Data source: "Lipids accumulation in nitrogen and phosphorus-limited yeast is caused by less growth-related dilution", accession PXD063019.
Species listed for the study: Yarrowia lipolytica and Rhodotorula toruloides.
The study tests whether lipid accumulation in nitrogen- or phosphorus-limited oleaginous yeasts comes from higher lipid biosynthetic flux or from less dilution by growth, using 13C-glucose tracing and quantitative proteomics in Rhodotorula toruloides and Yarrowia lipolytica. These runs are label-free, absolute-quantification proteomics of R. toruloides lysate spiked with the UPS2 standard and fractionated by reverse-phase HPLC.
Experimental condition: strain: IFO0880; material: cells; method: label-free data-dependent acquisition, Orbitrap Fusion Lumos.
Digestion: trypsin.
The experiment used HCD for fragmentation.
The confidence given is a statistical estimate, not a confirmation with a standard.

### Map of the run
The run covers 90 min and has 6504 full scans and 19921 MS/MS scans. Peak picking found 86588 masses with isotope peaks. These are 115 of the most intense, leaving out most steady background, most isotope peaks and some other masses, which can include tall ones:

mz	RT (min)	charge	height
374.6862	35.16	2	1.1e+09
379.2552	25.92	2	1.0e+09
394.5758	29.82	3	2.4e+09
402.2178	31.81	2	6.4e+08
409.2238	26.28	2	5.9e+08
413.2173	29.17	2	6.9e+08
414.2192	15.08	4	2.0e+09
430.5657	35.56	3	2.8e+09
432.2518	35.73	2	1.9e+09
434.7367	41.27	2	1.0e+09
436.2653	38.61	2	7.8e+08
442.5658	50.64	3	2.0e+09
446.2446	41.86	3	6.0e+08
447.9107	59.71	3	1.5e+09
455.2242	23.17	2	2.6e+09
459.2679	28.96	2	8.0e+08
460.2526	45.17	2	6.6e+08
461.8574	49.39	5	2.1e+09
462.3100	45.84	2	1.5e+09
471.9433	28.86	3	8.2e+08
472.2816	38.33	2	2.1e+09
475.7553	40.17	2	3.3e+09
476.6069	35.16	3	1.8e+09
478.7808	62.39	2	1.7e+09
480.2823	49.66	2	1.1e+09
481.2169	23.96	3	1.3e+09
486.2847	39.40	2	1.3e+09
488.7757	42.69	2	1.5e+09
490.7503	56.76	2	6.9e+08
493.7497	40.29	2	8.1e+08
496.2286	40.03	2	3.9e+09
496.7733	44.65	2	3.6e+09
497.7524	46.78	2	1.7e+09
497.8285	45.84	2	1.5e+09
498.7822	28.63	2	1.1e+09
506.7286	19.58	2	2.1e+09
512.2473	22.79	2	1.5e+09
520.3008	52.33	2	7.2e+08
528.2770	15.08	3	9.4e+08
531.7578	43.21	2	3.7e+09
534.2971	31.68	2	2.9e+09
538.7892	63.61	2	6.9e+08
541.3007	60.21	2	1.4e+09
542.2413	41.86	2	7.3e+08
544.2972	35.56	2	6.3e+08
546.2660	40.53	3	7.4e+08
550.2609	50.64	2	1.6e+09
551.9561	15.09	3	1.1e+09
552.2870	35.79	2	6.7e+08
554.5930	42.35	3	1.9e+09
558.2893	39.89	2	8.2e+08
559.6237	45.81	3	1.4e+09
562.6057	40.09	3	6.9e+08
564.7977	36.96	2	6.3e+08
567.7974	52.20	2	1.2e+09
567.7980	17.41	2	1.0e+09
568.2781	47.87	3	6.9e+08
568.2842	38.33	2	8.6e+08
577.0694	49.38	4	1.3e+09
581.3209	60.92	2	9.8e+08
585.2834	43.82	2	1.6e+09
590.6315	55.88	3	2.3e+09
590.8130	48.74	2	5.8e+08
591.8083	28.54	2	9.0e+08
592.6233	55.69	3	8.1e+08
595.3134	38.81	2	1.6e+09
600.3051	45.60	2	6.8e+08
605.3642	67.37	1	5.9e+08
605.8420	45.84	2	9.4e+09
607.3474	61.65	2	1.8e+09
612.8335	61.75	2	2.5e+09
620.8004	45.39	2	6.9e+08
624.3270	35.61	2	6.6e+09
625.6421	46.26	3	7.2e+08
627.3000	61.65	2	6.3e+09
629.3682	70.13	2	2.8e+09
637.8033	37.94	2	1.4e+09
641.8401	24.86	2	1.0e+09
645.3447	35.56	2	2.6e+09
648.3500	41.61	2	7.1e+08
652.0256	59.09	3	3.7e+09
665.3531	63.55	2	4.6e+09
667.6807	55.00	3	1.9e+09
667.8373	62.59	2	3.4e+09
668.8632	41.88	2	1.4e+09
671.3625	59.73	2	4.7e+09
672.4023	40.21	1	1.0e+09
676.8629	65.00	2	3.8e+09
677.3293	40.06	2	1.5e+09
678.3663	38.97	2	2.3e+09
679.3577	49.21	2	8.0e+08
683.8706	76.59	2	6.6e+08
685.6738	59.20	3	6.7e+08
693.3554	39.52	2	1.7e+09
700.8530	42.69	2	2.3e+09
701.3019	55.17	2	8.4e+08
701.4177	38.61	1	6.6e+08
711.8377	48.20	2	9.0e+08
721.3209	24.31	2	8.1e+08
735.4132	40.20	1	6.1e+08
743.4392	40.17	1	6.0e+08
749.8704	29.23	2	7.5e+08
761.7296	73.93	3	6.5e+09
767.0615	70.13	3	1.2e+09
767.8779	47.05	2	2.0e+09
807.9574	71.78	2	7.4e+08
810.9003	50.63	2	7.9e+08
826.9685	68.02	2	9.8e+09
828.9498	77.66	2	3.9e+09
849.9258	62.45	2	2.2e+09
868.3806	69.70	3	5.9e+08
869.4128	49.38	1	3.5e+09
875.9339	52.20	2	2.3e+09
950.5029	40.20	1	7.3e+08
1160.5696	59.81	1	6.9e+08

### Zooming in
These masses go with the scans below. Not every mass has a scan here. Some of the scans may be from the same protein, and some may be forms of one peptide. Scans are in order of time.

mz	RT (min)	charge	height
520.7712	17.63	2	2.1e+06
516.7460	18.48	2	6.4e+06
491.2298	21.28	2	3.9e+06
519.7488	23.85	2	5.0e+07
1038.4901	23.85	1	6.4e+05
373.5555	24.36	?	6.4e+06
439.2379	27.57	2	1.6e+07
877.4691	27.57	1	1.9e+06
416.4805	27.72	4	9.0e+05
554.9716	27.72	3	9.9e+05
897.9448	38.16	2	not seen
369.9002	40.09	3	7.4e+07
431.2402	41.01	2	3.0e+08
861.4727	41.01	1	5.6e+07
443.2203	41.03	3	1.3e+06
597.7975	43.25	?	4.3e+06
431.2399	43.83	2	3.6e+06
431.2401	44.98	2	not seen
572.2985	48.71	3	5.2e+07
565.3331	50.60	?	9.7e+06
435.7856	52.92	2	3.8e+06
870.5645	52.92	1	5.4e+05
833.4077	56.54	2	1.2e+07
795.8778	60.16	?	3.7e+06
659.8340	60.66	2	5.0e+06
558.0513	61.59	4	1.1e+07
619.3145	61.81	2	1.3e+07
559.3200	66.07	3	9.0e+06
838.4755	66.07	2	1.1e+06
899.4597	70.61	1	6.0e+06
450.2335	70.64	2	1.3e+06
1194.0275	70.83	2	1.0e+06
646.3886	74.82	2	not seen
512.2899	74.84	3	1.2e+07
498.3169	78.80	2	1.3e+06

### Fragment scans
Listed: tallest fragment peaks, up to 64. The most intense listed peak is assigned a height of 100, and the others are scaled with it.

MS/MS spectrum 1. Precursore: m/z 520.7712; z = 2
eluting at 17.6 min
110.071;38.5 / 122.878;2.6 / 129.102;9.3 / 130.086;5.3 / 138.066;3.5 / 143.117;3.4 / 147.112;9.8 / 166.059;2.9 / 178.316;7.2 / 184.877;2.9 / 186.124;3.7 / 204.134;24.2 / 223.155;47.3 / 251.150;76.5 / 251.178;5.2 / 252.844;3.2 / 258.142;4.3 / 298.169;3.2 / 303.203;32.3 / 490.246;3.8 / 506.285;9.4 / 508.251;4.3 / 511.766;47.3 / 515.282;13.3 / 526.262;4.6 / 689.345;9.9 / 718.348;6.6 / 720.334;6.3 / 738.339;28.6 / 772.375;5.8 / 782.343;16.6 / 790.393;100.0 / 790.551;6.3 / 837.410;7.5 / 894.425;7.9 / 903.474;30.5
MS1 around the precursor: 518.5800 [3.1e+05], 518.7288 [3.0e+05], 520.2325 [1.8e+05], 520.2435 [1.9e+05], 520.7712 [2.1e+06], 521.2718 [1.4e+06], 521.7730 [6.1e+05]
Assignments: 147.11 (y1 +K); 204.13 (y2 +G); 303.20 (y3 +V); 515.28 (y5 +PD); 258.14 (y5²⁺); 689.35 (y7 +SS); 790.39 (y8 +T); 903.47 (y9 +L); 251.15 (b2 +HL); 526.26 (b5 +TSS); 738.34 (b7 +PD); 837.41 (b8 +V); 894.43 (b9 +G); 129.10 (y1-H2O); 130.09 (y1-NH3); 186.12 (y2-H2O); 772.38 (y8-H2O); 508.25 (b5-H2O); 720.33 (b7-H2O); 223.16 (a2); 511.77 (parent-H2O²⁺); 110.07 (H immonium)
Putative peptide: HLTSSPDVGK
Confidence: 99%
Source protein: Glucosamine 6-phosphate N-acetyltransferase (AAT19DRAFT_12475, A0A2T0AGC7)

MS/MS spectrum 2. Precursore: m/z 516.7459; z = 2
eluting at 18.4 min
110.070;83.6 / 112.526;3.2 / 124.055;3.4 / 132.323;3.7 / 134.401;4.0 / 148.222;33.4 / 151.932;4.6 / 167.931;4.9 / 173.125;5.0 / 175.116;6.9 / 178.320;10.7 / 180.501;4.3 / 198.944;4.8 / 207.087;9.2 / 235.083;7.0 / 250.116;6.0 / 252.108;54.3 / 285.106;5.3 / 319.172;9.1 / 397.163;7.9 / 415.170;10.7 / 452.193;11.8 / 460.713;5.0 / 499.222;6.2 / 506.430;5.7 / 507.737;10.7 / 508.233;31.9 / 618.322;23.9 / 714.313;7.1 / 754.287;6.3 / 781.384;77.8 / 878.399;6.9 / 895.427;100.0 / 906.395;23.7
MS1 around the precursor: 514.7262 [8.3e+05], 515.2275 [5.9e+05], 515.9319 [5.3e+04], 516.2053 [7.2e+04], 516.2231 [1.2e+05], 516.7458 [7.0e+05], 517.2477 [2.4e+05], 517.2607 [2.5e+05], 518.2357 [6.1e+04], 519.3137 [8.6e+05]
Assignments: 175.12 (y1 +R); 319.17 (y3 +GS); 618.32 (y6 +GLE); 781.38 (y7 +Y); 895.43 (y8 +N); 252.11 (b2 +HN); 415.17 (b3 +Y); 714.31 (b6 +GLE); 878.40 (y8-NH3); 235.08 (b2-NH3); 397.16 (b3-H2O); 507.74 (parent-H2O²⁺); 508.23 (parent-NH3²⁺); 110.07 (H immonium)
Putative peptide: HNYGLEGSR
Confidence: 90%
Source protein: chitin synthase (FGENESH: predicted gene_6.57, A0A0K3CC35)

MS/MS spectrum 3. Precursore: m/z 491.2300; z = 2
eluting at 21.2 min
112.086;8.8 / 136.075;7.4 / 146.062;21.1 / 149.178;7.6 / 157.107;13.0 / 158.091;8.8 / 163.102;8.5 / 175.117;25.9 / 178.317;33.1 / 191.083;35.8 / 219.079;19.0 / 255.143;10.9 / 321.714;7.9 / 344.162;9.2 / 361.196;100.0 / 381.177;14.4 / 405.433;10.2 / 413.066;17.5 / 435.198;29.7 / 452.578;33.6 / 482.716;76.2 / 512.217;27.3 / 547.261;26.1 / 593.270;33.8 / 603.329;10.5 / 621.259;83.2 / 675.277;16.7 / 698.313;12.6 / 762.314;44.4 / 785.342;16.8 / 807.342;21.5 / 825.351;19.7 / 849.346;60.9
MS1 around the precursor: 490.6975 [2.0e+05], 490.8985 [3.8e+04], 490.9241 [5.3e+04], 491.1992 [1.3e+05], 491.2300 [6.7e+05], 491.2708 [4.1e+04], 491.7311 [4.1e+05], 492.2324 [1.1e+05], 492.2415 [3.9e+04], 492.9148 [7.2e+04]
Assignments: 175.12 (y1 +R); 361.20 (y2 +W); 547.26 (y4 +GE); 825.35 (y6 +YD); 435.20 (b3 +RYD); 621.26 (b5 +GE); 807.34 (b6 +W); 157.11 (y1-H2O); 158.09 (y1-NH3); 593.27 (a5); 482.72 (parent-NH3²⁺); 112.09 (R-NH3 immonium); 136.08 (Y immonium)
Putative peptide: RYDGEWR
Confidence: 65%
Other candidates: something else - 35%
Source protein: histidine kinase (FGENESH: predicted gene_11.303, A0A0K3CRZ3), if the peptide is right

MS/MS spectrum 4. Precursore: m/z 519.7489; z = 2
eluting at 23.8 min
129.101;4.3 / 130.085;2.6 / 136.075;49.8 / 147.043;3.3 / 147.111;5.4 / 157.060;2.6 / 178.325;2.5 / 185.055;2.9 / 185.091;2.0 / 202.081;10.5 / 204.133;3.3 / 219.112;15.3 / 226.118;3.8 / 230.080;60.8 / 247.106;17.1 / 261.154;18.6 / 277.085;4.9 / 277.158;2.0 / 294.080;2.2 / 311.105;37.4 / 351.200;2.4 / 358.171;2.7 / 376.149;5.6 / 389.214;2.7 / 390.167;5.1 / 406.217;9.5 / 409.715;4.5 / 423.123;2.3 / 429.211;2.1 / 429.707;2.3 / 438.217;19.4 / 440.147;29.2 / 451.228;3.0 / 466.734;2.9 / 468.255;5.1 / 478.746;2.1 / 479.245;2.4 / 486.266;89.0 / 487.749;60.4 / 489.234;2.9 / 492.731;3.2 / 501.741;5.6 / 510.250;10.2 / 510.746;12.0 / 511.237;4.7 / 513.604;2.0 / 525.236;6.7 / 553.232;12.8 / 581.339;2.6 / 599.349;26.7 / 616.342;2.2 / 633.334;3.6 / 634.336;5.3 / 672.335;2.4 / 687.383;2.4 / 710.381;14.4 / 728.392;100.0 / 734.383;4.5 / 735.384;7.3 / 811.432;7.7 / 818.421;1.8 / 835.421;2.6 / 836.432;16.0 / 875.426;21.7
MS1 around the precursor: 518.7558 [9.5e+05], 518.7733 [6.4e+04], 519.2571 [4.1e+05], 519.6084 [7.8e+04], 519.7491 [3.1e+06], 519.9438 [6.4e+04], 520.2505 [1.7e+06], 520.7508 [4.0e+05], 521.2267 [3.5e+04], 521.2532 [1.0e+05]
Assignments: 147.11 (y1 +K); 204.13 (y2 +G); 261.15 (y3 +G); 389.21 (y4 +Q); 486.27 (y5 +P); 599.35 (y6 +L); 728.39 (y7 +E); 875.43 (y8 +M[+15.9949]); 438.22 (y8²⁺); 311.11 (b2 +YM[+15.9949]); 440.15 (b3 +E); 553.23 (b4 +L); 129.10 (y1-H2O); 130.09 (y1-NH3); 710.38 (y7-H2O); 811.43 (y8-CH4SO); 406.22 (y8-CH4SO²⁺); 429.21 (y8-H2O²⁺); 429.71 (y8-NH3²⁺); 247.11 (b2-CH4SO); 376.15 (b3-CH4SO); 489.23 (b4-CH4SO); 525.24 (a4); 487.75 (parent-CH4SO²⁺); 510.75 (parent-H2O²⁺); 511.24 (parent-NH3²⁺); 226.12 (internal PQ); 277.09 (internal M[+15.9949]E); 390.17 (internal M[+15.9949]EL); 136.08 (Y immonium)
Putative peptide: YM[+15.9949]ELPQGGK
Confidence: 99%
Source protein: Glutamine synthetase (RHTO0S_13e04434g, A0A061BC96)

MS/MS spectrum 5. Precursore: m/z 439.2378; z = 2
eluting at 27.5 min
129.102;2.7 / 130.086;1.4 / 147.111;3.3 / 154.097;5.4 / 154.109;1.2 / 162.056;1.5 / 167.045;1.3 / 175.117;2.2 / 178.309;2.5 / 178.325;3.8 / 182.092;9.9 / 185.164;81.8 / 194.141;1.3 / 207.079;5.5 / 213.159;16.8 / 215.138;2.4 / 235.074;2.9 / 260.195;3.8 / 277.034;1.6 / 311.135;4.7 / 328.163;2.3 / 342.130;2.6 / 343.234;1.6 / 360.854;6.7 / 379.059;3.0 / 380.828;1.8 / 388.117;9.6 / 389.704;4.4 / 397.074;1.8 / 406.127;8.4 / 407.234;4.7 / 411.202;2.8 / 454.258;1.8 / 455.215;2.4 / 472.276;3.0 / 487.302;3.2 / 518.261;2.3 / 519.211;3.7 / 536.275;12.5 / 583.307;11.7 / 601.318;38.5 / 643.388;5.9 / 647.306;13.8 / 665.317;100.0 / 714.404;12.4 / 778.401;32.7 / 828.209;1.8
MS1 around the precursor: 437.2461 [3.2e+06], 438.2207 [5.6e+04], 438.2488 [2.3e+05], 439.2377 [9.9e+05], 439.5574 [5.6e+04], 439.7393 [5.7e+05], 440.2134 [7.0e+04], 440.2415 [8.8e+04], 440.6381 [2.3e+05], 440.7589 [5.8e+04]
Assignments: 147.11 (y1 +K); 260.20 (y2 +I); 407.23 (y3 +M[+15.9949]); 536.28 (y4 +E); 665.32 (y5 +E); 778.40 (y6 +I); 389.70 (y6²⁺); 213.16 (b2 +VI); 129.10 (y1-H2O); 130.09 (y1-NH3); 343.23 (y3-CH4SO); 472.28 (y4-CH4SO); 518.26 (y4-H2O); 601.32 (y5-CH4SO); 647.31 (y5-H2O); 714.40 (y6-CH4SO); 185.16 (a2); 388.12 (internal EEM[+15.9949]-H2O); 406.13 (internal EEM[+15.9949]); 519.21 (internal IEEM[+15.9949])
Putative peptide: VIEEM[+15.9949]IK
Confidence: 98%
Source protein: Glutamine synthetase (RHTO0S_13e04434g, A0A061BC96)

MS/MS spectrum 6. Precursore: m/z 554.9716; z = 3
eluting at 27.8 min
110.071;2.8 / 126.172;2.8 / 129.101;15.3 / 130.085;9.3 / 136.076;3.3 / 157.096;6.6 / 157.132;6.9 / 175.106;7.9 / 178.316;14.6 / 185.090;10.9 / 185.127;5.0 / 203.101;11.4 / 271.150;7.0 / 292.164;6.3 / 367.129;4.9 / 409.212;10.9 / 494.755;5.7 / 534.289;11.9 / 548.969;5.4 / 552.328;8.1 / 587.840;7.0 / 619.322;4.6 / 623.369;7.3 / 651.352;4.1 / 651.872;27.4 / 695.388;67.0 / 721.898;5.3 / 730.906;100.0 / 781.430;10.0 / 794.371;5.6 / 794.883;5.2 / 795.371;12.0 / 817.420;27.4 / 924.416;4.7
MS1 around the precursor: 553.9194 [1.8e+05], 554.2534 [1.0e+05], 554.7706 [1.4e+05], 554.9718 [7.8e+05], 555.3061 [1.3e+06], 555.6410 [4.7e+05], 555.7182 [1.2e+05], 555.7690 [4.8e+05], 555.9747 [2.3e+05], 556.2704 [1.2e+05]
Assignments: 552.33 (y9²⁺); 587.84 (y10²⁺ +A); 623.37 (y11²⁺ +A); 651.87 (y12²⁺ +G); 695.39 (y13²⁺ +S); 730.91 (y14²⁺ +A); 781.43 (y15²⁺ +T); 203.10 (b2 +TT); 721.90 (y14-H2O²⁺); 185.09 (b2-H2O); 175.11 (a2); 548.97 (parent-H2O³⁺); 110.07 (H immonium)
Putative peptide: TTASGAAPIRLHPQSR
Confidence: 90%
Source protein: C-8 sterol isomerase (RHTO0S_07e01024g, A0A061B4J6)

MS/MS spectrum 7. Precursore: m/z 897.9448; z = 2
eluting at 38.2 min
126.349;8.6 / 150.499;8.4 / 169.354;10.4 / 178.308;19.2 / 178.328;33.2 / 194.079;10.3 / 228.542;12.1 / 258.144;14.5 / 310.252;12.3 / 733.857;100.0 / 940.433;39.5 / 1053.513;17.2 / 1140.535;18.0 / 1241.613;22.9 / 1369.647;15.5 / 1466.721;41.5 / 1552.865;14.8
Assignments: 940.43 (y10); 1053.51 (y11 +L); 1140.54 (y12 +S); 1241.61 (y13 +T); 1369.65 (y14 +Q); 1466.72 (y15 +P); 733.86 (y15²⁺); 258.14 (b3 +SLG)
Putative peptide: SLGAPQTSLSSSASTSASR
Confidence: 90%
Source protein: chitin synthase (FGENESH: predicted gene_6.57, A0A0K3CC35)

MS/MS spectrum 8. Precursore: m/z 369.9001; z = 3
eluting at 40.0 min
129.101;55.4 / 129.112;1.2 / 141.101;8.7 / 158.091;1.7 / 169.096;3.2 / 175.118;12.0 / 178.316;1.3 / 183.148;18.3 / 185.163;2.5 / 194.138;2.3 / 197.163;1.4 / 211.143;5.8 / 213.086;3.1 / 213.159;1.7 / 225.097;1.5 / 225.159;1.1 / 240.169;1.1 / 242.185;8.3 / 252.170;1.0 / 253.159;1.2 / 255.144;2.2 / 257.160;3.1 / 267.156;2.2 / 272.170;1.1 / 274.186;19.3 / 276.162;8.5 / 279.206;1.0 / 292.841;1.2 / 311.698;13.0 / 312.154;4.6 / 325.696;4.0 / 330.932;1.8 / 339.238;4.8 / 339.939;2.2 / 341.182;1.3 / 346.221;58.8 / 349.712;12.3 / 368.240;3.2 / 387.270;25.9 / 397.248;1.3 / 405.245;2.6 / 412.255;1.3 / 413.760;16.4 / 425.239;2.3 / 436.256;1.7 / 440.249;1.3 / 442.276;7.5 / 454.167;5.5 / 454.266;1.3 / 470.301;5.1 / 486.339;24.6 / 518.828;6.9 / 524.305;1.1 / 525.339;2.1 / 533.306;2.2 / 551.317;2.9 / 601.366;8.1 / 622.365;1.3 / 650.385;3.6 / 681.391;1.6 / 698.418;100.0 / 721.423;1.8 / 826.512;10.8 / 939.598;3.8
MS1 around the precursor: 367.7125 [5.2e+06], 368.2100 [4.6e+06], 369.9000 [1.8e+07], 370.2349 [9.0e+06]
Assignments: 175.12 (y1 +R); 274.19 (y2 +V); 387.27 (y3 +I); 194.14 (y3²⁺); 486.34 (y4 +V); 601.37 (y5 +D); 698.42 (y6 +P); 349.71 (y6²⁺); 826.51 (y7 +K); 413.76 (y7²⁺); 939.60 (y8 +L); 470.30 (y8²⁺); 518.83 (y9²⁺ +P); 346.22 (y9³⁺); 169.10 (b2 +AP); 721.42 (b7); 158.09 (y1-NH3); 257.16 (y2-NH3); 681.39 (y6-NH3); 405.25 (y7-NH3²⁺); 141.10 (a2); 183.15 (internal PL-CO); 185.16 (internal VI-CO); 211.14 (internal PL); 213.09 (internal PD); 213.16 (internal VI); 242.19 (internal LK); 312.15 (internal PDV); 339.24 (internal PLK); 341.18 (internal KPD); 425.24 (internal PDVI); 440.25 (internal KPDV); 454.27 (internal LKPD); 524.31 (internal PDVIV); 551.32 (internal PLKPD); 650.39 (internal PLKPDV); 129.11 (R immonium)
Putative peptide: APLKPDVIVR
Confidence: 99%
Source protein: Sterol transfer protein (Rt10032_c14g5269, A0A511KLK6)

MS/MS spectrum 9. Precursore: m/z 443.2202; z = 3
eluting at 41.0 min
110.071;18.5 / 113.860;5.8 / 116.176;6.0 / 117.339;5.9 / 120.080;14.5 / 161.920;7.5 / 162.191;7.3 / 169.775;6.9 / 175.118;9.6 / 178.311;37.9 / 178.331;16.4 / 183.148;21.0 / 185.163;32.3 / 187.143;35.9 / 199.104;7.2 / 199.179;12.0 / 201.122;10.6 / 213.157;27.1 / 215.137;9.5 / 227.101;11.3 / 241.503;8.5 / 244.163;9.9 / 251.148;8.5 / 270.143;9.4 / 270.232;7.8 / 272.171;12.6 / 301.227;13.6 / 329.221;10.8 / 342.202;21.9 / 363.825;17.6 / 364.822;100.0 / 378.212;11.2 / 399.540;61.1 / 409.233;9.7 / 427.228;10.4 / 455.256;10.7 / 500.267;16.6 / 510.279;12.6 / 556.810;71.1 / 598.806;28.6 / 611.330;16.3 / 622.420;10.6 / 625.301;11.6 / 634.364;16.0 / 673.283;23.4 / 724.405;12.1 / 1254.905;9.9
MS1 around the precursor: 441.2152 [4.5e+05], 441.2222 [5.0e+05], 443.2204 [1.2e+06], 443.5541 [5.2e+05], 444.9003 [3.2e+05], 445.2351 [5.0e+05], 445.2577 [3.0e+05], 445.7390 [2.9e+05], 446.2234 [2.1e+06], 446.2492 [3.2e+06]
Assignments: 175.12 (y1 +R); 272.17 (y2 +P); 409.23 (y3 +H); 510.28 (y4 +T); 611.33 (y5 +T); 724.41 (y6 +L); 598.81 (y10²⁺); 399.54 (y10³⁺); 427.23 (y7-H2O²⁺); 110.07 (H immonium)
Putative peptide: MPEVM[+15.9949]LTTHPR
Confidence: 98%
Source protein: tryptophan--tRNA ligase (FGENESH: predicted gene_7.396, A0A0K3CI14)

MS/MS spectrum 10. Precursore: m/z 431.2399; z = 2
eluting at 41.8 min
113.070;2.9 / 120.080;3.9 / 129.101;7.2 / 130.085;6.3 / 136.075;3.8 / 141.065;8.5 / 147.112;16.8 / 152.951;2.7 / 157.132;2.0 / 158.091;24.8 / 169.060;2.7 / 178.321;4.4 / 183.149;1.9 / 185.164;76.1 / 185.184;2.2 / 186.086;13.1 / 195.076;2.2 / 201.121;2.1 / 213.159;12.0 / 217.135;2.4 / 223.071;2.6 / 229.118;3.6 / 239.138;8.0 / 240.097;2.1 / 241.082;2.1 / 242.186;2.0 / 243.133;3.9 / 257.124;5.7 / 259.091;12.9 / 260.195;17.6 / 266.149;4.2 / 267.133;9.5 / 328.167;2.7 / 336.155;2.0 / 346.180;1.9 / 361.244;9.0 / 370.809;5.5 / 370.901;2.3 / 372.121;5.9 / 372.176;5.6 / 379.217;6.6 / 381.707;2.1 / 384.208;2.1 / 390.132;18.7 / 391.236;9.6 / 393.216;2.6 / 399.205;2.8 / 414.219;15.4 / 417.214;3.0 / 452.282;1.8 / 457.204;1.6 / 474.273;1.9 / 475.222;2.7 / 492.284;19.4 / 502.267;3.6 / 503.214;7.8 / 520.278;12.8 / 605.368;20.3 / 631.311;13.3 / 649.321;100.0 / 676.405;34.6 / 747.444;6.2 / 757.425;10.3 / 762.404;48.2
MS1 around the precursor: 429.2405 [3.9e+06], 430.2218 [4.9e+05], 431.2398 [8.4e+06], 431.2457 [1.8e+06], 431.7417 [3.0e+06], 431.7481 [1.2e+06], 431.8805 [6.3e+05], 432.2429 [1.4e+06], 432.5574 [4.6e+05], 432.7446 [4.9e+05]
Against scan 5, this peptide measures about 16.00 Da lighter. Recurring here: scan 5's b2, y1 and y2. Moved by the same mass, divided by the ion's charge: scan 5's y3 to 391.24, y4 to 520.28, y5 to 649.32, y6 to 762.40, y6²⁺ to 381.71.
Assignments: 147.11 (y1 +K); 260.20 (y2 +I); 391.24 (y3 +M); 520.28 (y4 +E); 649.32 (y5 +E); 762.40 (y6 +I); 381.71 (y6²⁺); 213.16 (b2 +VI); 129.10 (y1-H2O); 130.09 (y1-NH3); 242.19 (y2-H2O); 502.27 (y4-H2O); 631.31 (y5-H2O); 185.16 (a2); 241.08 (internal EE-H2O); 243.13 (internal IE); 259.09 (internal EE); 372.12 (internal EEM-H2O); 372.18 (internal IEE); 390.13 (internal EEM); 503.21 (internal IEEM)
Putative peptide: VIEEMIK
Confidence: 98%
Source protein: Glutamine synthetase (RHTO0S_13e04434g, A0A061BC96)
Looks chimeric with: NAAIMTLK, charge 2, m/z 431.25; its peaks: 186.09 (b2); 257.12 (b3); 361.24 (y3); 492.28 (y4); 605.37 (y5); 676.41 (y6); 747.44 (y7)

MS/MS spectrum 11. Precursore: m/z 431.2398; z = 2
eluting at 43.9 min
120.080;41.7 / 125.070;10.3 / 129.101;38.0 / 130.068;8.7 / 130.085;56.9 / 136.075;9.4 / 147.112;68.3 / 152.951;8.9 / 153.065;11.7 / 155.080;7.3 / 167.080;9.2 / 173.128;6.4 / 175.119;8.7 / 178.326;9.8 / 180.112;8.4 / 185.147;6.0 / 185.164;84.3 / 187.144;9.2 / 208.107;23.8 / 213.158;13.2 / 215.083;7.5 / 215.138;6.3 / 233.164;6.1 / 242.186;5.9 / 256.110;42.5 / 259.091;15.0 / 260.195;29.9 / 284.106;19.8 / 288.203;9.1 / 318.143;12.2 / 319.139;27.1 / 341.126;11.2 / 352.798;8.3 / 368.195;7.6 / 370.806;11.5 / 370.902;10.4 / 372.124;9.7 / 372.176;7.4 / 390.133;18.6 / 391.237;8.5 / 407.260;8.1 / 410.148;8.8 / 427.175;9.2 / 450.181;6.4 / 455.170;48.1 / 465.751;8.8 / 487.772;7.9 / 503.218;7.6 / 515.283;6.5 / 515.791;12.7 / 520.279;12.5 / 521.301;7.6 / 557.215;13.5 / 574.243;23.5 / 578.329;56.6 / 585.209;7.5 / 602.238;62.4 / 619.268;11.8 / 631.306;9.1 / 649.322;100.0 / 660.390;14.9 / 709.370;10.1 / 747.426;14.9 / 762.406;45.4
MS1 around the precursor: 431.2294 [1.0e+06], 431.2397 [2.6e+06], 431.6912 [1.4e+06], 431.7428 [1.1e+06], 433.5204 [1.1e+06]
Same precursor as scan 10, but 2 min later. The peaks in common include that scan's b2, y1, y2, y3, y4, y5 and y6.
Assignments: 147.11 (y1 +K); 260.20 (y2 +I); 391.24 (y3 +M); 520.28 (y4 +E); 649.32 (y5 +E); 762.41 (y6 +I); 213.16 (b2 +VI); 129.10 (y1-H2O); 130.09 (y1-NH3); 242.19 (y2-H2O); 631.31 (y5-H2O); 185.16 (a2); 372.12 (internal EEM-H2O); 372.18 (internal IEE); 390.13 (internal EEM); 503.22 (internal IEEM)
Putative peptide: VIEEMIK
Confidence: 95%
Source protein: Glutamine synthetase (RHTO0S_13e04434g, A0A061BC96)

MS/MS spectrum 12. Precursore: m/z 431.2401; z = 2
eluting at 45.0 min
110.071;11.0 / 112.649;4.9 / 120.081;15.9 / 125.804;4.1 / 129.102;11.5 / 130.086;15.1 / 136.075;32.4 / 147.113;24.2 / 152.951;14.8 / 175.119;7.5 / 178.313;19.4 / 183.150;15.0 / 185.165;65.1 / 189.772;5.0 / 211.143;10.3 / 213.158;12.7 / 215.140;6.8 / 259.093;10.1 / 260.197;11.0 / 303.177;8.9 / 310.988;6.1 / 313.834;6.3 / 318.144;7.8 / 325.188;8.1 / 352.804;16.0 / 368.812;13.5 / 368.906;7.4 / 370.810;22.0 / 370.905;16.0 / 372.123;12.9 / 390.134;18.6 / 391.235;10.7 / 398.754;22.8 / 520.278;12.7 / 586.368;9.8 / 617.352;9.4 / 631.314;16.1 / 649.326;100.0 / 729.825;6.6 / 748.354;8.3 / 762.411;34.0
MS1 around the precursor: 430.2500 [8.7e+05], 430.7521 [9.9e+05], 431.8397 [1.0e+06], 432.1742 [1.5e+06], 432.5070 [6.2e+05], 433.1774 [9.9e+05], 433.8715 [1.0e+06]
The same precursor as scan 10, but 3 min later. Shared peaks include scan 10's b2, y1, y2, y3, y4, y5 and y6.
Assignments: 147.11 (y1 +K); 260.20 (y2 +I); 391.24 (y3 +M); 520.28 (y4 +E); 649.33 (y5 +E); 762.41 (y6 +I); 213.16 (b2 +VI); 129.10 (y1-H2O); 130.09 (y1-NH3); 631.31 (y5-H2O); 185.17 (a2); 259.09 (internal EE); 372.12 (internal EEM-H2O); 390.13 (internal EEM)
Putative peptide: VIEEMIK
Confidence: 98%
Source protein: Glutamine synthetase (RHTO0S_13e04434g, A0A061BC96)

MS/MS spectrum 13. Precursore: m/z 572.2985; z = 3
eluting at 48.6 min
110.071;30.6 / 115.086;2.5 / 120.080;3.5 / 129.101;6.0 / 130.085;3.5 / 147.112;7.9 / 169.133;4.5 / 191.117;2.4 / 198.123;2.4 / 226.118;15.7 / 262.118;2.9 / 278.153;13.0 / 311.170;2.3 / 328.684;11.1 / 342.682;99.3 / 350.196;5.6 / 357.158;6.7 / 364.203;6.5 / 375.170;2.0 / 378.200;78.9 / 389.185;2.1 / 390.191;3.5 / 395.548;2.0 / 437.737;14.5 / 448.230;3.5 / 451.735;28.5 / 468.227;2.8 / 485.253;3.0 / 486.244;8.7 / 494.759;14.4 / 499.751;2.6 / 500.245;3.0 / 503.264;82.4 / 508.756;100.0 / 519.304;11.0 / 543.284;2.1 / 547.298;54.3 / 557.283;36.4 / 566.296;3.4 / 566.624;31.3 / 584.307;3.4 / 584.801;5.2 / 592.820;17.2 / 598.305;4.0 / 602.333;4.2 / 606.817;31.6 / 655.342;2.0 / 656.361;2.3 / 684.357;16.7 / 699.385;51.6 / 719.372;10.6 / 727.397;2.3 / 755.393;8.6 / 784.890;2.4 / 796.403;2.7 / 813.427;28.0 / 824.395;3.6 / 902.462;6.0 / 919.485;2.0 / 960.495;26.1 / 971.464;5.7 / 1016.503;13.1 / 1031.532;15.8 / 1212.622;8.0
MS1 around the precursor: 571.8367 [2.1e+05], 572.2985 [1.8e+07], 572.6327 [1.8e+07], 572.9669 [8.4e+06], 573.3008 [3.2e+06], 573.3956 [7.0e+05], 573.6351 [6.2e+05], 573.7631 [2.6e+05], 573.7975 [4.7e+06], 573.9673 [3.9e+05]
Assignments: 147.11 (y1 +K); 278.15 (y2 +M); 503.26 (y4 +PQ); 602.33 (y5 +V); 699.39 (y6 +P); 350.20 (y6²⁺); 813.43 (y7 +N); 960.50 (y8 +F); 1031.53 (y9 +A); 584.80 (y10²⁺ +H); 448.23 (b4); 547.30 (b5 +V); 684.36 (b6 +H); 342.68 (b6²⁺); 755.39 (b7 +A); 378.20 (b7²⁺); 902.46 (b8 +F); 451.74 (b8²⁺); 1016.50 (b9 +N); 508.76 (b9²⁺); 557.28 (b10²⁺ +P); 1212.62 (b11 +V); 606.82 (b11²⁺); 655.34 (b12²⁺ +P); 719.37 (b13²⁺ +Q); 784.89 (b14²⁺ +M); 129.10 (y1-H2O); 130.09 (y1-NH3); 389.19 (y3-NH3); 485.25 (y4-H2O); 796.40 (y7-NH3); 499.75 (b9-H2O²⁺); 500.25 (b9-NH3²⁺); 598.31 (b11-NH3²⁺); 519.30 (a5); 656.36 (a6); 727.40 (a7); 566.30 (parent-H2O³⁺); 566.62 (parent-NH3³⁺); 198.12 (internal PQ-CO); 226.12 (internal PQ); 262.12 (internal FN); 311.17 (internal NPV); 357.16 (internal PQM); 110.07 (H immonium); 120.08 (F immonium)
Putative peptide: RFSGVHAFNPVPQMK
Confidence: 99%
Source protein: 3-hydroxyacyl-CoA dehydrogenase (RHTO0S_22e02080g, A0A061BGD8)

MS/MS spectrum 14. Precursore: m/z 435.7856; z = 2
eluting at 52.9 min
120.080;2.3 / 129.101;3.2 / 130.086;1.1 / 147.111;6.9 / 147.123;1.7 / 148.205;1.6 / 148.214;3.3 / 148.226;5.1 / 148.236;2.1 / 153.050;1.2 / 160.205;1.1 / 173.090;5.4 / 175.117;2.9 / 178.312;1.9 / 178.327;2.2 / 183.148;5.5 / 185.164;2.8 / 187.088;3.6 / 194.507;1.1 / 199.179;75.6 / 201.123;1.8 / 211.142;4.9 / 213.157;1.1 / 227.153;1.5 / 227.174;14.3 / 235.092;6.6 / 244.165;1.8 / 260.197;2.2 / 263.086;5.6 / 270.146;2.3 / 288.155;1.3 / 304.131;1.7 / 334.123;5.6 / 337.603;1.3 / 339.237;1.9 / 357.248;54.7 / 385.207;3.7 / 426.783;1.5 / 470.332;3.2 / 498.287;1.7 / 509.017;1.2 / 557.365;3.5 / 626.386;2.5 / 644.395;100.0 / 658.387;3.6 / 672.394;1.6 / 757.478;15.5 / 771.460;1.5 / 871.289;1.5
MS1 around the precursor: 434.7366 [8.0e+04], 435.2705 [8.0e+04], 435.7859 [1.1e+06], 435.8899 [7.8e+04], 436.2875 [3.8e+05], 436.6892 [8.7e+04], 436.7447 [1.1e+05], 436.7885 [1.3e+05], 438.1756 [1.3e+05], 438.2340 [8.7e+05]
Assignments: 147.11 (y1 +K); 260.20 (y2 +I); 357.25 (y3 +P); 470.33 (y4 +I); 557.37 (y5 +S); 644.40 (y6 +S); 757.48 (y7 +I); 227.17 (b2 +LI); 129.10 (y1-H2O); 130.09 (y1-NH3); 339.24 (y3-H2O); 227.15 (y4-NH3²⁺); 626.39 (y6-H2O); 199.18 (a2); 426.78 (parent-H2O²⁺); 183.15 (internal IP-CO); 201.12 (internal IS); 211.14 (internal IP); 270.15 (internal ISS-H2O); 288.16 (internal ISS); 385.21 (internal SSIP)
Putative peptide: LISSIPIK
Confidence: 99%
Source protein: Cytochrome P450 (Rt10032_c04g1845, A0A511KBS1)

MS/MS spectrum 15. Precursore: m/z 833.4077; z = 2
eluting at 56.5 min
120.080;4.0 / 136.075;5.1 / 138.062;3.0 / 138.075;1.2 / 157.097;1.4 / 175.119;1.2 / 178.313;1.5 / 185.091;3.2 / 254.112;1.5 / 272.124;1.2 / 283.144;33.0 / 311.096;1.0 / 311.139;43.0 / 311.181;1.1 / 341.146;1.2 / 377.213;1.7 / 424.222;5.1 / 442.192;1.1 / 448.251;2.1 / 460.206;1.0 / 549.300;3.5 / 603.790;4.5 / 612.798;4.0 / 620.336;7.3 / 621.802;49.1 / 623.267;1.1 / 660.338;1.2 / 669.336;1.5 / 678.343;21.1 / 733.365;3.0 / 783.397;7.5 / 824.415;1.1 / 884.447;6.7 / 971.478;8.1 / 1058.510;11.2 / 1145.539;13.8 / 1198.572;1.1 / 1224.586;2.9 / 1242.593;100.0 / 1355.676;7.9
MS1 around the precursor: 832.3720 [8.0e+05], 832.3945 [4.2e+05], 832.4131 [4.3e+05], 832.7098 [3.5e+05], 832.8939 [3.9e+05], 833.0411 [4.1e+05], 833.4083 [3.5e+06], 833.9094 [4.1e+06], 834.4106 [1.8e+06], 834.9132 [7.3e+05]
Assignments: 175.12 (y1 +R); 377.21 (y3 +TT); 448.25 (y4 +A); 549.30 (y5 +T); 620.34 (y6 +A); 783.40 (y7 +Y); 884.45 (y8 +T); 971.48 (y9 +S); 1058.51 (y10 +S); 1145.54 (y11 +S); 1242.59 (y12 +P); 621.80 (y12²⁺); 1355.68 (y13 +L); 678.34 (y13²⁺); 311.14 (b2 +FY); 424.22 (b3 +L); 1224.59 (y12-H2O); 612.80 (y12-H2O²⁺); 669.34 (y13-H2O²⁺); 283.14 (a2); 157.10 (internal PS-CO); 185.09 (internal PS); 254.11 (internal PSS-H2O); 272.12 (internal PSS); 460.21 (internal PSSST); 623.27 (internal PSSSTY); 120.08 (F immonium); 136.08 (Y immonium)
Putative peptide: FYLPSSSTYATATTR
Confidence: 99%
Source protein: UBX domain-containing protein (FGENESH: predicted gene_15.156, A0A0K3CN04)

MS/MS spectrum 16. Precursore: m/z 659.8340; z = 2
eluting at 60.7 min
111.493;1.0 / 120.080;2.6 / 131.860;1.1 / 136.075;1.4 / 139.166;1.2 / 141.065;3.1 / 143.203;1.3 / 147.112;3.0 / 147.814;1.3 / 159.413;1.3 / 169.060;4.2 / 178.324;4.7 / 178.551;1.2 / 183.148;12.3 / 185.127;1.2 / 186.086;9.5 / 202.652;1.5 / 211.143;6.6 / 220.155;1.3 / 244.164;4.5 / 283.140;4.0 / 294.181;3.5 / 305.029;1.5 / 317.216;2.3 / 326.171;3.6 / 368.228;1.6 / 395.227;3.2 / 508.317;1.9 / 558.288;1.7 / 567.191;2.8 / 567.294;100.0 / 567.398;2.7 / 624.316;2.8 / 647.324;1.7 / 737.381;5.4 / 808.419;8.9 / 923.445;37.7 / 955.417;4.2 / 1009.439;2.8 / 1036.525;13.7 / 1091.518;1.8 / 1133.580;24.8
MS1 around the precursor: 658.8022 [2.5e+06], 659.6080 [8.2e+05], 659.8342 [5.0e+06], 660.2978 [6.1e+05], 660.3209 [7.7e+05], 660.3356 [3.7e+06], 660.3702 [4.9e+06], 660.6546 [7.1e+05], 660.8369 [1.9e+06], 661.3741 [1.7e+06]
Assignments: 147.11 (y1 +K); 294.18 (y2 +F); 395.23 (y3 +T); 508.32 (y4 +L); 737.38 (y6 +ND); 808.42 (y7 +A); 923.45 (y8 +D); 1036.53 (y9 +L); 1133.58 (y10 +P); 567.29 (y10²⁺); 624.32 (y11²⁺ +N); 186.09 (b2 +AN); 283.14 (b3 +P); 558.29 (y10-H2O²⁺); 169.06 (b2-NH3); 183.15 (internal PL-CO); 211.14 (internal PL); 326.17 (internal PLD); 120.08 (F immonium)
Putative peptide: ANPLDANDLTFK
Confidence: 99%
Source protein: histidine kinase (FGENESH: predicted gene_11.303, A0A0K3CRZ3)

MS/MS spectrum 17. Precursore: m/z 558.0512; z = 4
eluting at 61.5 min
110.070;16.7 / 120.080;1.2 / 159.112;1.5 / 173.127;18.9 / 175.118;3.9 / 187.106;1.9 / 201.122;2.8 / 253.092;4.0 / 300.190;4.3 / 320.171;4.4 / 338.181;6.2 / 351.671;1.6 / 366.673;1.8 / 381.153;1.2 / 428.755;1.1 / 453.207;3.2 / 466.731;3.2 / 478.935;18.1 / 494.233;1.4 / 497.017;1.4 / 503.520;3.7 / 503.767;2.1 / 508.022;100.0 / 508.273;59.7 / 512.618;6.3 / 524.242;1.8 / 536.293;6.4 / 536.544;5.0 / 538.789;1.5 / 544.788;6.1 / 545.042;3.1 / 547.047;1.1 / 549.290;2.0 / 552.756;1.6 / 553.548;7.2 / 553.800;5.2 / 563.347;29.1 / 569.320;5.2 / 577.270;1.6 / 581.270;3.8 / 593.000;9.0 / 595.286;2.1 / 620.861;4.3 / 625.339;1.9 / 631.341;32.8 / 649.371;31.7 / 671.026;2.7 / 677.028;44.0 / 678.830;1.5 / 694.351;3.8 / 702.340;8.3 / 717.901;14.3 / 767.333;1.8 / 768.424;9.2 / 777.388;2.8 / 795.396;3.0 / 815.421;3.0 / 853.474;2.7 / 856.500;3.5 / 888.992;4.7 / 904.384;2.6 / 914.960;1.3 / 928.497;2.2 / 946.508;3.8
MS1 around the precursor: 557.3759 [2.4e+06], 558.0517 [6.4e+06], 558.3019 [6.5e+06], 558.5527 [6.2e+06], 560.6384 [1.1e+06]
Assignments: 175.12 (y1 +R); 856.50 (y7); 428.76 (y7²⁺); 563.35 (y9²⁺ +LR); 620.86 (y10²⁺ +D); 649.37 (y11²⁺ +G); 717.90 (y12²⁺ +H); 478.94 (y12³⁺); 768.42 (y13²⁺ +T); 512.62 (y13³⁺); 853.47 (y15²⁺ +GI); 569.32 (y15³⁺); 888.99 (y16²⁺ +A); 593.00 (y16³⁺); 946.51 (y17²⁺ +D); 631.34 (y17³⁺); 677.03 (y18³⁺ +H); 508.02 (y18⁴⁺); 536.29 (y19⁴⁺ +L); 201.12 (b2 +SL); 338.18 (b3 +H); 453.21 (b4 +D); 524.24 (b5 +A); 581.27 (b6 +G); 694.35 (b7 +I); 795.40 (b8 +T); 466.73 (b9²⁺ +H); 552.76 (b11²⁺ +GD); 914.96 (b17²⁺); 320.17 (b3-H2O); 777.39 (b8-H2O); 678.83 (b13-NH3²⁺); 173.13 (a2); 553.55 (parent-H2O⁴⁺); 553.80 (parent-NH3⁴⁺); 253.09 (internal HD); 381.15 (internal HDAG); 110.07 (H immonium); 120.08 (F immonium); 508.27 (y18⁴⁺+i); 536.54 (y19⁴⁺+i)
Putative peptide: SLHDAGITHGDLRPPNFILR
Confidence: 99%
Source protein: BY PROTMAP: gi|647403223|emb|CDR49365.1| RHTO0S26e00276g1_1 [Rhodosporidium toruloides] (FGENESH: predicted gene_4.141, A0A0K3C9R7)

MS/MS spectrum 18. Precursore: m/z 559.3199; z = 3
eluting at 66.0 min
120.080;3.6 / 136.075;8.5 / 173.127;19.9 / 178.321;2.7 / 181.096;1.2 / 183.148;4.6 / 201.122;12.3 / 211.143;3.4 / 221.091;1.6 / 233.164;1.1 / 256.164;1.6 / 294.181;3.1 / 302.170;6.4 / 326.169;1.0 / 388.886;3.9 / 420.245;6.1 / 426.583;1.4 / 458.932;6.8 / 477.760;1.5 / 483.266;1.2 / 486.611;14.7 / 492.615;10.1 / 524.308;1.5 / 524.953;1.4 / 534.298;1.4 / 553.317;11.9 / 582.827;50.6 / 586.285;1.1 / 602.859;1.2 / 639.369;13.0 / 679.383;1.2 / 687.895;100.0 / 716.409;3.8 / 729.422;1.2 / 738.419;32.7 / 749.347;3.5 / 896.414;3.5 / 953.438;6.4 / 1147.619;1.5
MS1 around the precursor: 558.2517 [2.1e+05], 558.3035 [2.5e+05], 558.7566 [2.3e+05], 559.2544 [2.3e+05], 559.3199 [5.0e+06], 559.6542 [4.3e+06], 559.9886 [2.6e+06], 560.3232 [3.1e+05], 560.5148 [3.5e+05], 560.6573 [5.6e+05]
Assignments: 483.27 (y4); 639.37 (y5 +R); 420.25 (y7²⁺ +LS); 477.76 (y8²⁺ +D); 534.30 (y9²⁺ +L); 582.83 (y10²⁺ +P); 687.90 (y12²⁺ +PL); 458.93 (y12³⁺); 738.42 (y13²⁺ +T); 492.62 (y13³⁺); 201.12 (b2 +SL); 302.17 (b3 +T); 1147.62 (y10-NH3); 679.38 (y12-NH3²⁺); 173.13 (a2); 553.32 (parent-H2O³⁺); 183.15 (internal PL-CO); 211.14 (internal PL); 326.17 (internal PLD)
Putative peptide: SLTPLPLDLSRPNPR
Confidence: 99%
Source protein: BY PROTMAP: gi|647400449|emb|CDR45917.1| RHTO0S11e06326g1_1 [Rhodosporidium toruloides] (FGENESH: predicted gene_16.87, A0A0K3CRS2)

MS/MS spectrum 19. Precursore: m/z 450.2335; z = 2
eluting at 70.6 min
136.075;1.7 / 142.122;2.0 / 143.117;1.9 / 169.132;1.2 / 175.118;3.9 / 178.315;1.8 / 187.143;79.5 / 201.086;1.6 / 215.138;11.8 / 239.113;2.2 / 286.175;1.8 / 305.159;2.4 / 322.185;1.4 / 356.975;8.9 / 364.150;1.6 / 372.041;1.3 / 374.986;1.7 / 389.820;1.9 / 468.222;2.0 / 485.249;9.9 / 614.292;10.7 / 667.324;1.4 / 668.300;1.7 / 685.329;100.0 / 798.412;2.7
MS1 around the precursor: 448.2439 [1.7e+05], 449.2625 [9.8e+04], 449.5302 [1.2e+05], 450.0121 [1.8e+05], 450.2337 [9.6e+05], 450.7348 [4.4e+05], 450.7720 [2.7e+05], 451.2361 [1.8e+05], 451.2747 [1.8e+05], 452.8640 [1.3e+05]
Assignments: 175.12 (y1 +R); 485.25 (y3 +FY); 614.29 (y4 +E); 685.33 (y5 +A); 798.41 (y6 +L); 215.14 (b2 +TL); 286.18 (b3 +A); 468.22 (y3-NH3); 667.32 (y5-H2O); 668.30 (y5-NH3); 187.14 (a2); 201.09 (internal AE); 136.08 (Y immonium)
Putative peptide: TLAEFYR
Confidence: 95%
Source protein: Proteophosphoglycan ppg4 (Rt10032_c10g4328, A0A511KIW4)

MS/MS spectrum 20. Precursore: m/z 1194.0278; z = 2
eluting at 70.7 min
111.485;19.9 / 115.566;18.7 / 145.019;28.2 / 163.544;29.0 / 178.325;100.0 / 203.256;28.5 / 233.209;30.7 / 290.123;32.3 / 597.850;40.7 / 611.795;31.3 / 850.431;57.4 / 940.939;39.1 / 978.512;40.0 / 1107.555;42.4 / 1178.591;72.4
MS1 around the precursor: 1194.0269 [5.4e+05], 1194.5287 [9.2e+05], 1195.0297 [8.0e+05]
Assignments: 850.43 (y7); 978.51 (y9 +GA); 1107.56 (y10 +E); 1178.59 (y11 +A)
Putative peptide: EWNFDGSSTGQAEGANSDVFLR
Confidence: 60%
Other candidates: something else - 40%
Source protein: Glutamine synthetase (RHTO0S_13e04434g, A0A061BC96), if the peptide is right

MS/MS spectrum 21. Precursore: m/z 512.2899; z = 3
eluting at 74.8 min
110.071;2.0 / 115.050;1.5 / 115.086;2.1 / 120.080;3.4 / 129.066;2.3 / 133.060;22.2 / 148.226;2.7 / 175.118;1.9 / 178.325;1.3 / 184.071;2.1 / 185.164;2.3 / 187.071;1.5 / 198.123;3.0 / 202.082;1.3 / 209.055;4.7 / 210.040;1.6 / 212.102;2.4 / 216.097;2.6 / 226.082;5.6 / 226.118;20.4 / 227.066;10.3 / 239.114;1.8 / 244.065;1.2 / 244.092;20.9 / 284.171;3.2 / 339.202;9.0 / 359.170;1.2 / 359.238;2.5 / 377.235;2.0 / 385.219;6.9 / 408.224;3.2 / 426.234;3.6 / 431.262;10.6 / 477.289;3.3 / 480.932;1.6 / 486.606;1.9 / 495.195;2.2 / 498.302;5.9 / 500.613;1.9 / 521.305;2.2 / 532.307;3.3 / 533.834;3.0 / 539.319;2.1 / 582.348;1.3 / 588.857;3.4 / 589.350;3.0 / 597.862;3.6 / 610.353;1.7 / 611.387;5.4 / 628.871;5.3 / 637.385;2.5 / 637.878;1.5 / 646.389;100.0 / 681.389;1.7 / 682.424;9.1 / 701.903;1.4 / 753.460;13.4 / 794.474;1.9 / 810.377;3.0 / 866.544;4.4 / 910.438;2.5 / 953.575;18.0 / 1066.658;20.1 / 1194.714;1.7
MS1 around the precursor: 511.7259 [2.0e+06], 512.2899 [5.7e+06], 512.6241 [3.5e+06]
Assignments: 284.17 (y2 +HK); 385.22 (y3 +T); 498.30 (y4 +I); 611.39 (y5 +L); 682.42 (y6 +A); 753.46 (y7 +A); 377.24 (y7²⁺); 866.54 (y8 +L); 953.58 (y9 +S); 477.29 (y9²⁺); 1066.66 (y10 +I); 533.83 (y10²⁺); 1194.71 (y11 +Q); 597.86 (y11²⁺); 646.39 (y12²⁺ +P); 431.26 (y12³⁺); 244.09 (b2 +DQ); 588.86 (y11-H2O²⁺); 589.35 (y11-NH3²⁺); 637.39 (y12-H2O²⁺); 637.88 (y12-NH3²⁺); 701.90 (y13-NH3²⁺); 226.08 (b2-H2O); 227.07 (b2-NH3); 216.10 (a2); 198.12 (internal QP-CO); 226.12 (internal QP); 239.11 (internal TH); 339.20 (internal PQI); 426.23 (internal PQIS); 539.32 (internal PQISL); 610.35 (internal PQISLA); 110.07 (H immonium)
Putative peptide: DQPQISLAALITHK
Confidence: 99%
Source protein: RHTO0S11e00738g2_1 (RHTO0S_11e00738g, A0A061B6F5)

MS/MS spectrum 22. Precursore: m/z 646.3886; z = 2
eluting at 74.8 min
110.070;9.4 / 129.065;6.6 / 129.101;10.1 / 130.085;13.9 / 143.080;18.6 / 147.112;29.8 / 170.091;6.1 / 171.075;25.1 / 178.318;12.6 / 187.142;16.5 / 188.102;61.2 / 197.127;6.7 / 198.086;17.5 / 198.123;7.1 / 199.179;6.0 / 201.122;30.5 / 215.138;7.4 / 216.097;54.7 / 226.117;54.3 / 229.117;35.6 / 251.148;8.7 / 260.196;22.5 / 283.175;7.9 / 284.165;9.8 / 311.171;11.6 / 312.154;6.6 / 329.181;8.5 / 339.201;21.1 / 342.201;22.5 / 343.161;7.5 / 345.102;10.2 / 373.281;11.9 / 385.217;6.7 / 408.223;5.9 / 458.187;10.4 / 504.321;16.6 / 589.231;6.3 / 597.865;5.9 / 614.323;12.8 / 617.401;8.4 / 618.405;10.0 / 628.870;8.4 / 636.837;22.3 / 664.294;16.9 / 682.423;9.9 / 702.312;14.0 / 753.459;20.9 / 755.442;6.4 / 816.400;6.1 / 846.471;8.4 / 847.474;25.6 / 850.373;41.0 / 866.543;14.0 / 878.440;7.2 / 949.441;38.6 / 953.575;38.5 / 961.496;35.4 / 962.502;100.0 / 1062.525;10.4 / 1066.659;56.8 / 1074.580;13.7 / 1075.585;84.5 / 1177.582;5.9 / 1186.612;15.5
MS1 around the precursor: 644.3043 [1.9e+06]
Against scan 21, the neutral mass is about 243.09 Da lighter. The peaks in common include scan 21's y3, y6, y7, y8, y9, y10 and y11²⁺.
Assignments: 147.11 (y1 +K); 385.22 (y3 +TH); 682.42 (y6 +ALI); 753.46 (y7 +A); 866.54 (y8 +L); 953.58 (y9 +S); 1066.66 (y10 +I); 597.87 (y11²⁺ +Q); 226.12 (b2 +PQ); 339.20 (b3 +I); 129.10 (y1-H2O); 130.09 (y1-NH3); 408.22 (b4-H2O); 198.12 (a2); 311.17 (internal QIS-H2O); 329.18 (internal QIS); 110.07 (H immonium)
Putative peptide: PQISLAALITHK
Confidence: 85%
Other candidates: PQISIAALITHK - 10%
Source protein: RHTO0S11e00738g2_1 (RHTO0S_11e00738g, A0A061B6F5)

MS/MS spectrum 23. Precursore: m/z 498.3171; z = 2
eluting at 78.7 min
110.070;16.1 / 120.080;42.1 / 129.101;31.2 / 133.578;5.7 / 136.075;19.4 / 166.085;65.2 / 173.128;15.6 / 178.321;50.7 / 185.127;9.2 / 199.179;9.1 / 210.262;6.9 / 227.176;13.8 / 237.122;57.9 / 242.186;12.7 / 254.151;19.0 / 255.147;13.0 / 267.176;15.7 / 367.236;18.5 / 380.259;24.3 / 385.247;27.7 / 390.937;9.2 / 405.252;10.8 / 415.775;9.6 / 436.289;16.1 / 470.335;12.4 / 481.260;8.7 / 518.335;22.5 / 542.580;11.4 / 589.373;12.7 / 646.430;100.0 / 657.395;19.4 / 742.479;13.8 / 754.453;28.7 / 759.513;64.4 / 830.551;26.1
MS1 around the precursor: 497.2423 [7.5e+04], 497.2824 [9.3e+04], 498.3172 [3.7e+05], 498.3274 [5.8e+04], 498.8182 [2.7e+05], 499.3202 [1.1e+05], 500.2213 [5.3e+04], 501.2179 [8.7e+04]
Assignments: 754.45 (y6); 242.19 (b2 +LK); 518.34 (b4 +LY); 589.37 (b5 +A); 129.10 (y1-H2O); 120.08 (F immonium); 136.08 (Y immonium)
Putative peptide: LKLYALFK
Confidence: 30%
Other candidates: something else - 70%
Source protein: Ankyrin repeat-containing domain protein (FGENESH: predicted gene_3.554, A0A0K3CC95), if the peptide is right

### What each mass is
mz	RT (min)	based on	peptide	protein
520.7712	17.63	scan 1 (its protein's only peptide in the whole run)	HLTSSPDVGK	Glucosamine 6-phosphate N-acetyltransferase (A0A2T0AGC7) (rests on one peptide)
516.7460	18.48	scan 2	HNYGLEGSR	chitin synthase (A0A0K3CC35)
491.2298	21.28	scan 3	RYDGEWR (uncertain)	histidine kinase (A0A0K3CRZ3), if the peptide is right
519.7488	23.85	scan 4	YM[+15.9949]ELPQGGK	Glutamine synthetase (A0A061BC96)
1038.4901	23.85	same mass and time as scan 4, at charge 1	YM[+15.9949]ELPQGGK	Glutamine synthetase (A0A061BC96)
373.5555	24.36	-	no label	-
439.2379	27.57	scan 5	VIEEM[+15.9949]IK	Glutamine synthetase (A0A061BC96)
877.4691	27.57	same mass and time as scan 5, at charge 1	VIEEM[+15.9949]IK	Glutamine synthetase (A0A061BC96)
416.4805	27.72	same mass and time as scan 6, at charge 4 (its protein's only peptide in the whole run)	TTASGAAPIRLHPQSR	C-8 sterol isomerase (A0A061B4J6) (rests on one peptide)
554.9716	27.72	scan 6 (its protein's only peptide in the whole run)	TTASGAAPIRLHPQSR	C-8 sterol isomerase (A0A061B4J6) (rests on one peptide)
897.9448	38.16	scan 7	SLGAPQTSLSSSASTSASR	chitin synthase (A0A0K3CC35)
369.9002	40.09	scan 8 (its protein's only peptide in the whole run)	APLKPDVIVR	Sterol transfer protein (A0A511KLK6) (rests on one peptide)
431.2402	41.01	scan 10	VIEEMIK	Glutamine synthetase (A0A061BC96)
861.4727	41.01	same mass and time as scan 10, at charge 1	VIEEMIK	Glutamine synthetase (A0A061BC96)
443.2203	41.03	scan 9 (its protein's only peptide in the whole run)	MPEVM[+15.9949]LTTHPR	tryptophan--tRNA ligase (A0A0K3CI14) (rests on one peptide)
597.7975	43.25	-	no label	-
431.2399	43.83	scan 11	VIEEMIK	Glutamine synthetase (A0A061BC96)
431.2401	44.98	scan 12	VIEEMIK	Glutamine synthetase (A0A061BC96)
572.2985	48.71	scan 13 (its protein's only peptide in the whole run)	RFSGVHAFNPVPQMK	3-hydroxyacyl-CoA dehydrogenase (A0A061BGD8) (rests on one peptide)
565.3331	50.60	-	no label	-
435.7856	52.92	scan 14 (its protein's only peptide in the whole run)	LISSIPIK	Cytochrome P450 (A0A511KBS1) (rests on one peptide)
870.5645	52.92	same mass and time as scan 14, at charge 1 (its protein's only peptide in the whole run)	LISSIPIK	Cytochrome P450 (A0A511KBS1) (rests on one peptide)
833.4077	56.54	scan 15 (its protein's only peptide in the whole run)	FYLPSSSTYATATTR	UBX domain-containing protein (A0A0K3CN04) (rests on one peptide)
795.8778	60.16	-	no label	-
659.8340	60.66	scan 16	ANPLDANDLTFK	histidine kinase (A0A0K3CRZ3)
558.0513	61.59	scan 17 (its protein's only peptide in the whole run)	SLHDAGITHGDLRPPNFILR	BY PROTMAP: gi|647403223|emb|CDR49365.1| RHTO0S26e00276g1_1 [Rhodosporidium toruloides] (A0A0K3C9R7) (rests on one peptide)
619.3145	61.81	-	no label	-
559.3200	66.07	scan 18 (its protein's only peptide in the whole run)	SLTPLPLDLSRPNPR	BY PROTMAP: gi|647400449|emb|CDR45917.1| RHTO0S11e06326g1_1 [Rhodosporidium toruloides] (A0A0K3CRS2) (rests on one peptide)
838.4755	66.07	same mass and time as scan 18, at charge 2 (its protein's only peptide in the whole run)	SLTPLPLDLSRPNPR	BY PROTMAP: gi|647400449|emb|CDR45917.1| RHTO0S11e06326g1_1 [Rhodosporidium toruloides] (A0A0K3CRS2) (rests on one peptide)
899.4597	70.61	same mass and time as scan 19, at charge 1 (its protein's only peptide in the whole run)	TLAEFYR	Proteophosphoglycan ppg4 (A0A511KIW4) (rests on one peptide)
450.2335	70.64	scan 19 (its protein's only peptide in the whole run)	TLAEFYR	Proteophosphoglycan ppg4 (A0A511KIW4) (rests on one peptide)
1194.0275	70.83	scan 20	EWNFDGSSTGQAEGANSDVFLR (uncertain)	Glutamine synthetase (A0A061BC96), if the peptide is right
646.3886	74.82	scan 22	PQISLAALITHK	RHTO0S11e00738g2_1 (A0A061B6F5)
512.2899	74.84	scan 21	DQPQISLAALITHK	RHTO0S11e00738g2_1 (A0A061B6F5)
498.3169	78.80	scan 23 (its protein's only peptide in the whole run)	LKLYALFK (only a guess)	Ankyrin repeat-containing domain protein (A0A0K3CC95), if the peptide is right (rests on one peptide)

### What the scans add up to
- Scans 2 and 7: 2 peptides of chitin synthase (FGENESH: predicted gene_6.57, A0A0K3CC35). These scans cover residues 895-913 and 1256-1264 of its 1416 residues.
- Scans 4, 5, 10, 11 and 12: 2 peptides of Glutamine synthetase (RHTO0S_13e04434g, A0A061BC96). These scans cover residues 19-27 and 270-276 of its 360 residues. Scan 20 may belong here too.
- Scans 21 and 22: 2 peptides of RHTO0S11e00738g2_1 (RHTO0S_11e00738g, A0A061B6F5). These scans cover residues 156-169 of its 254 residues.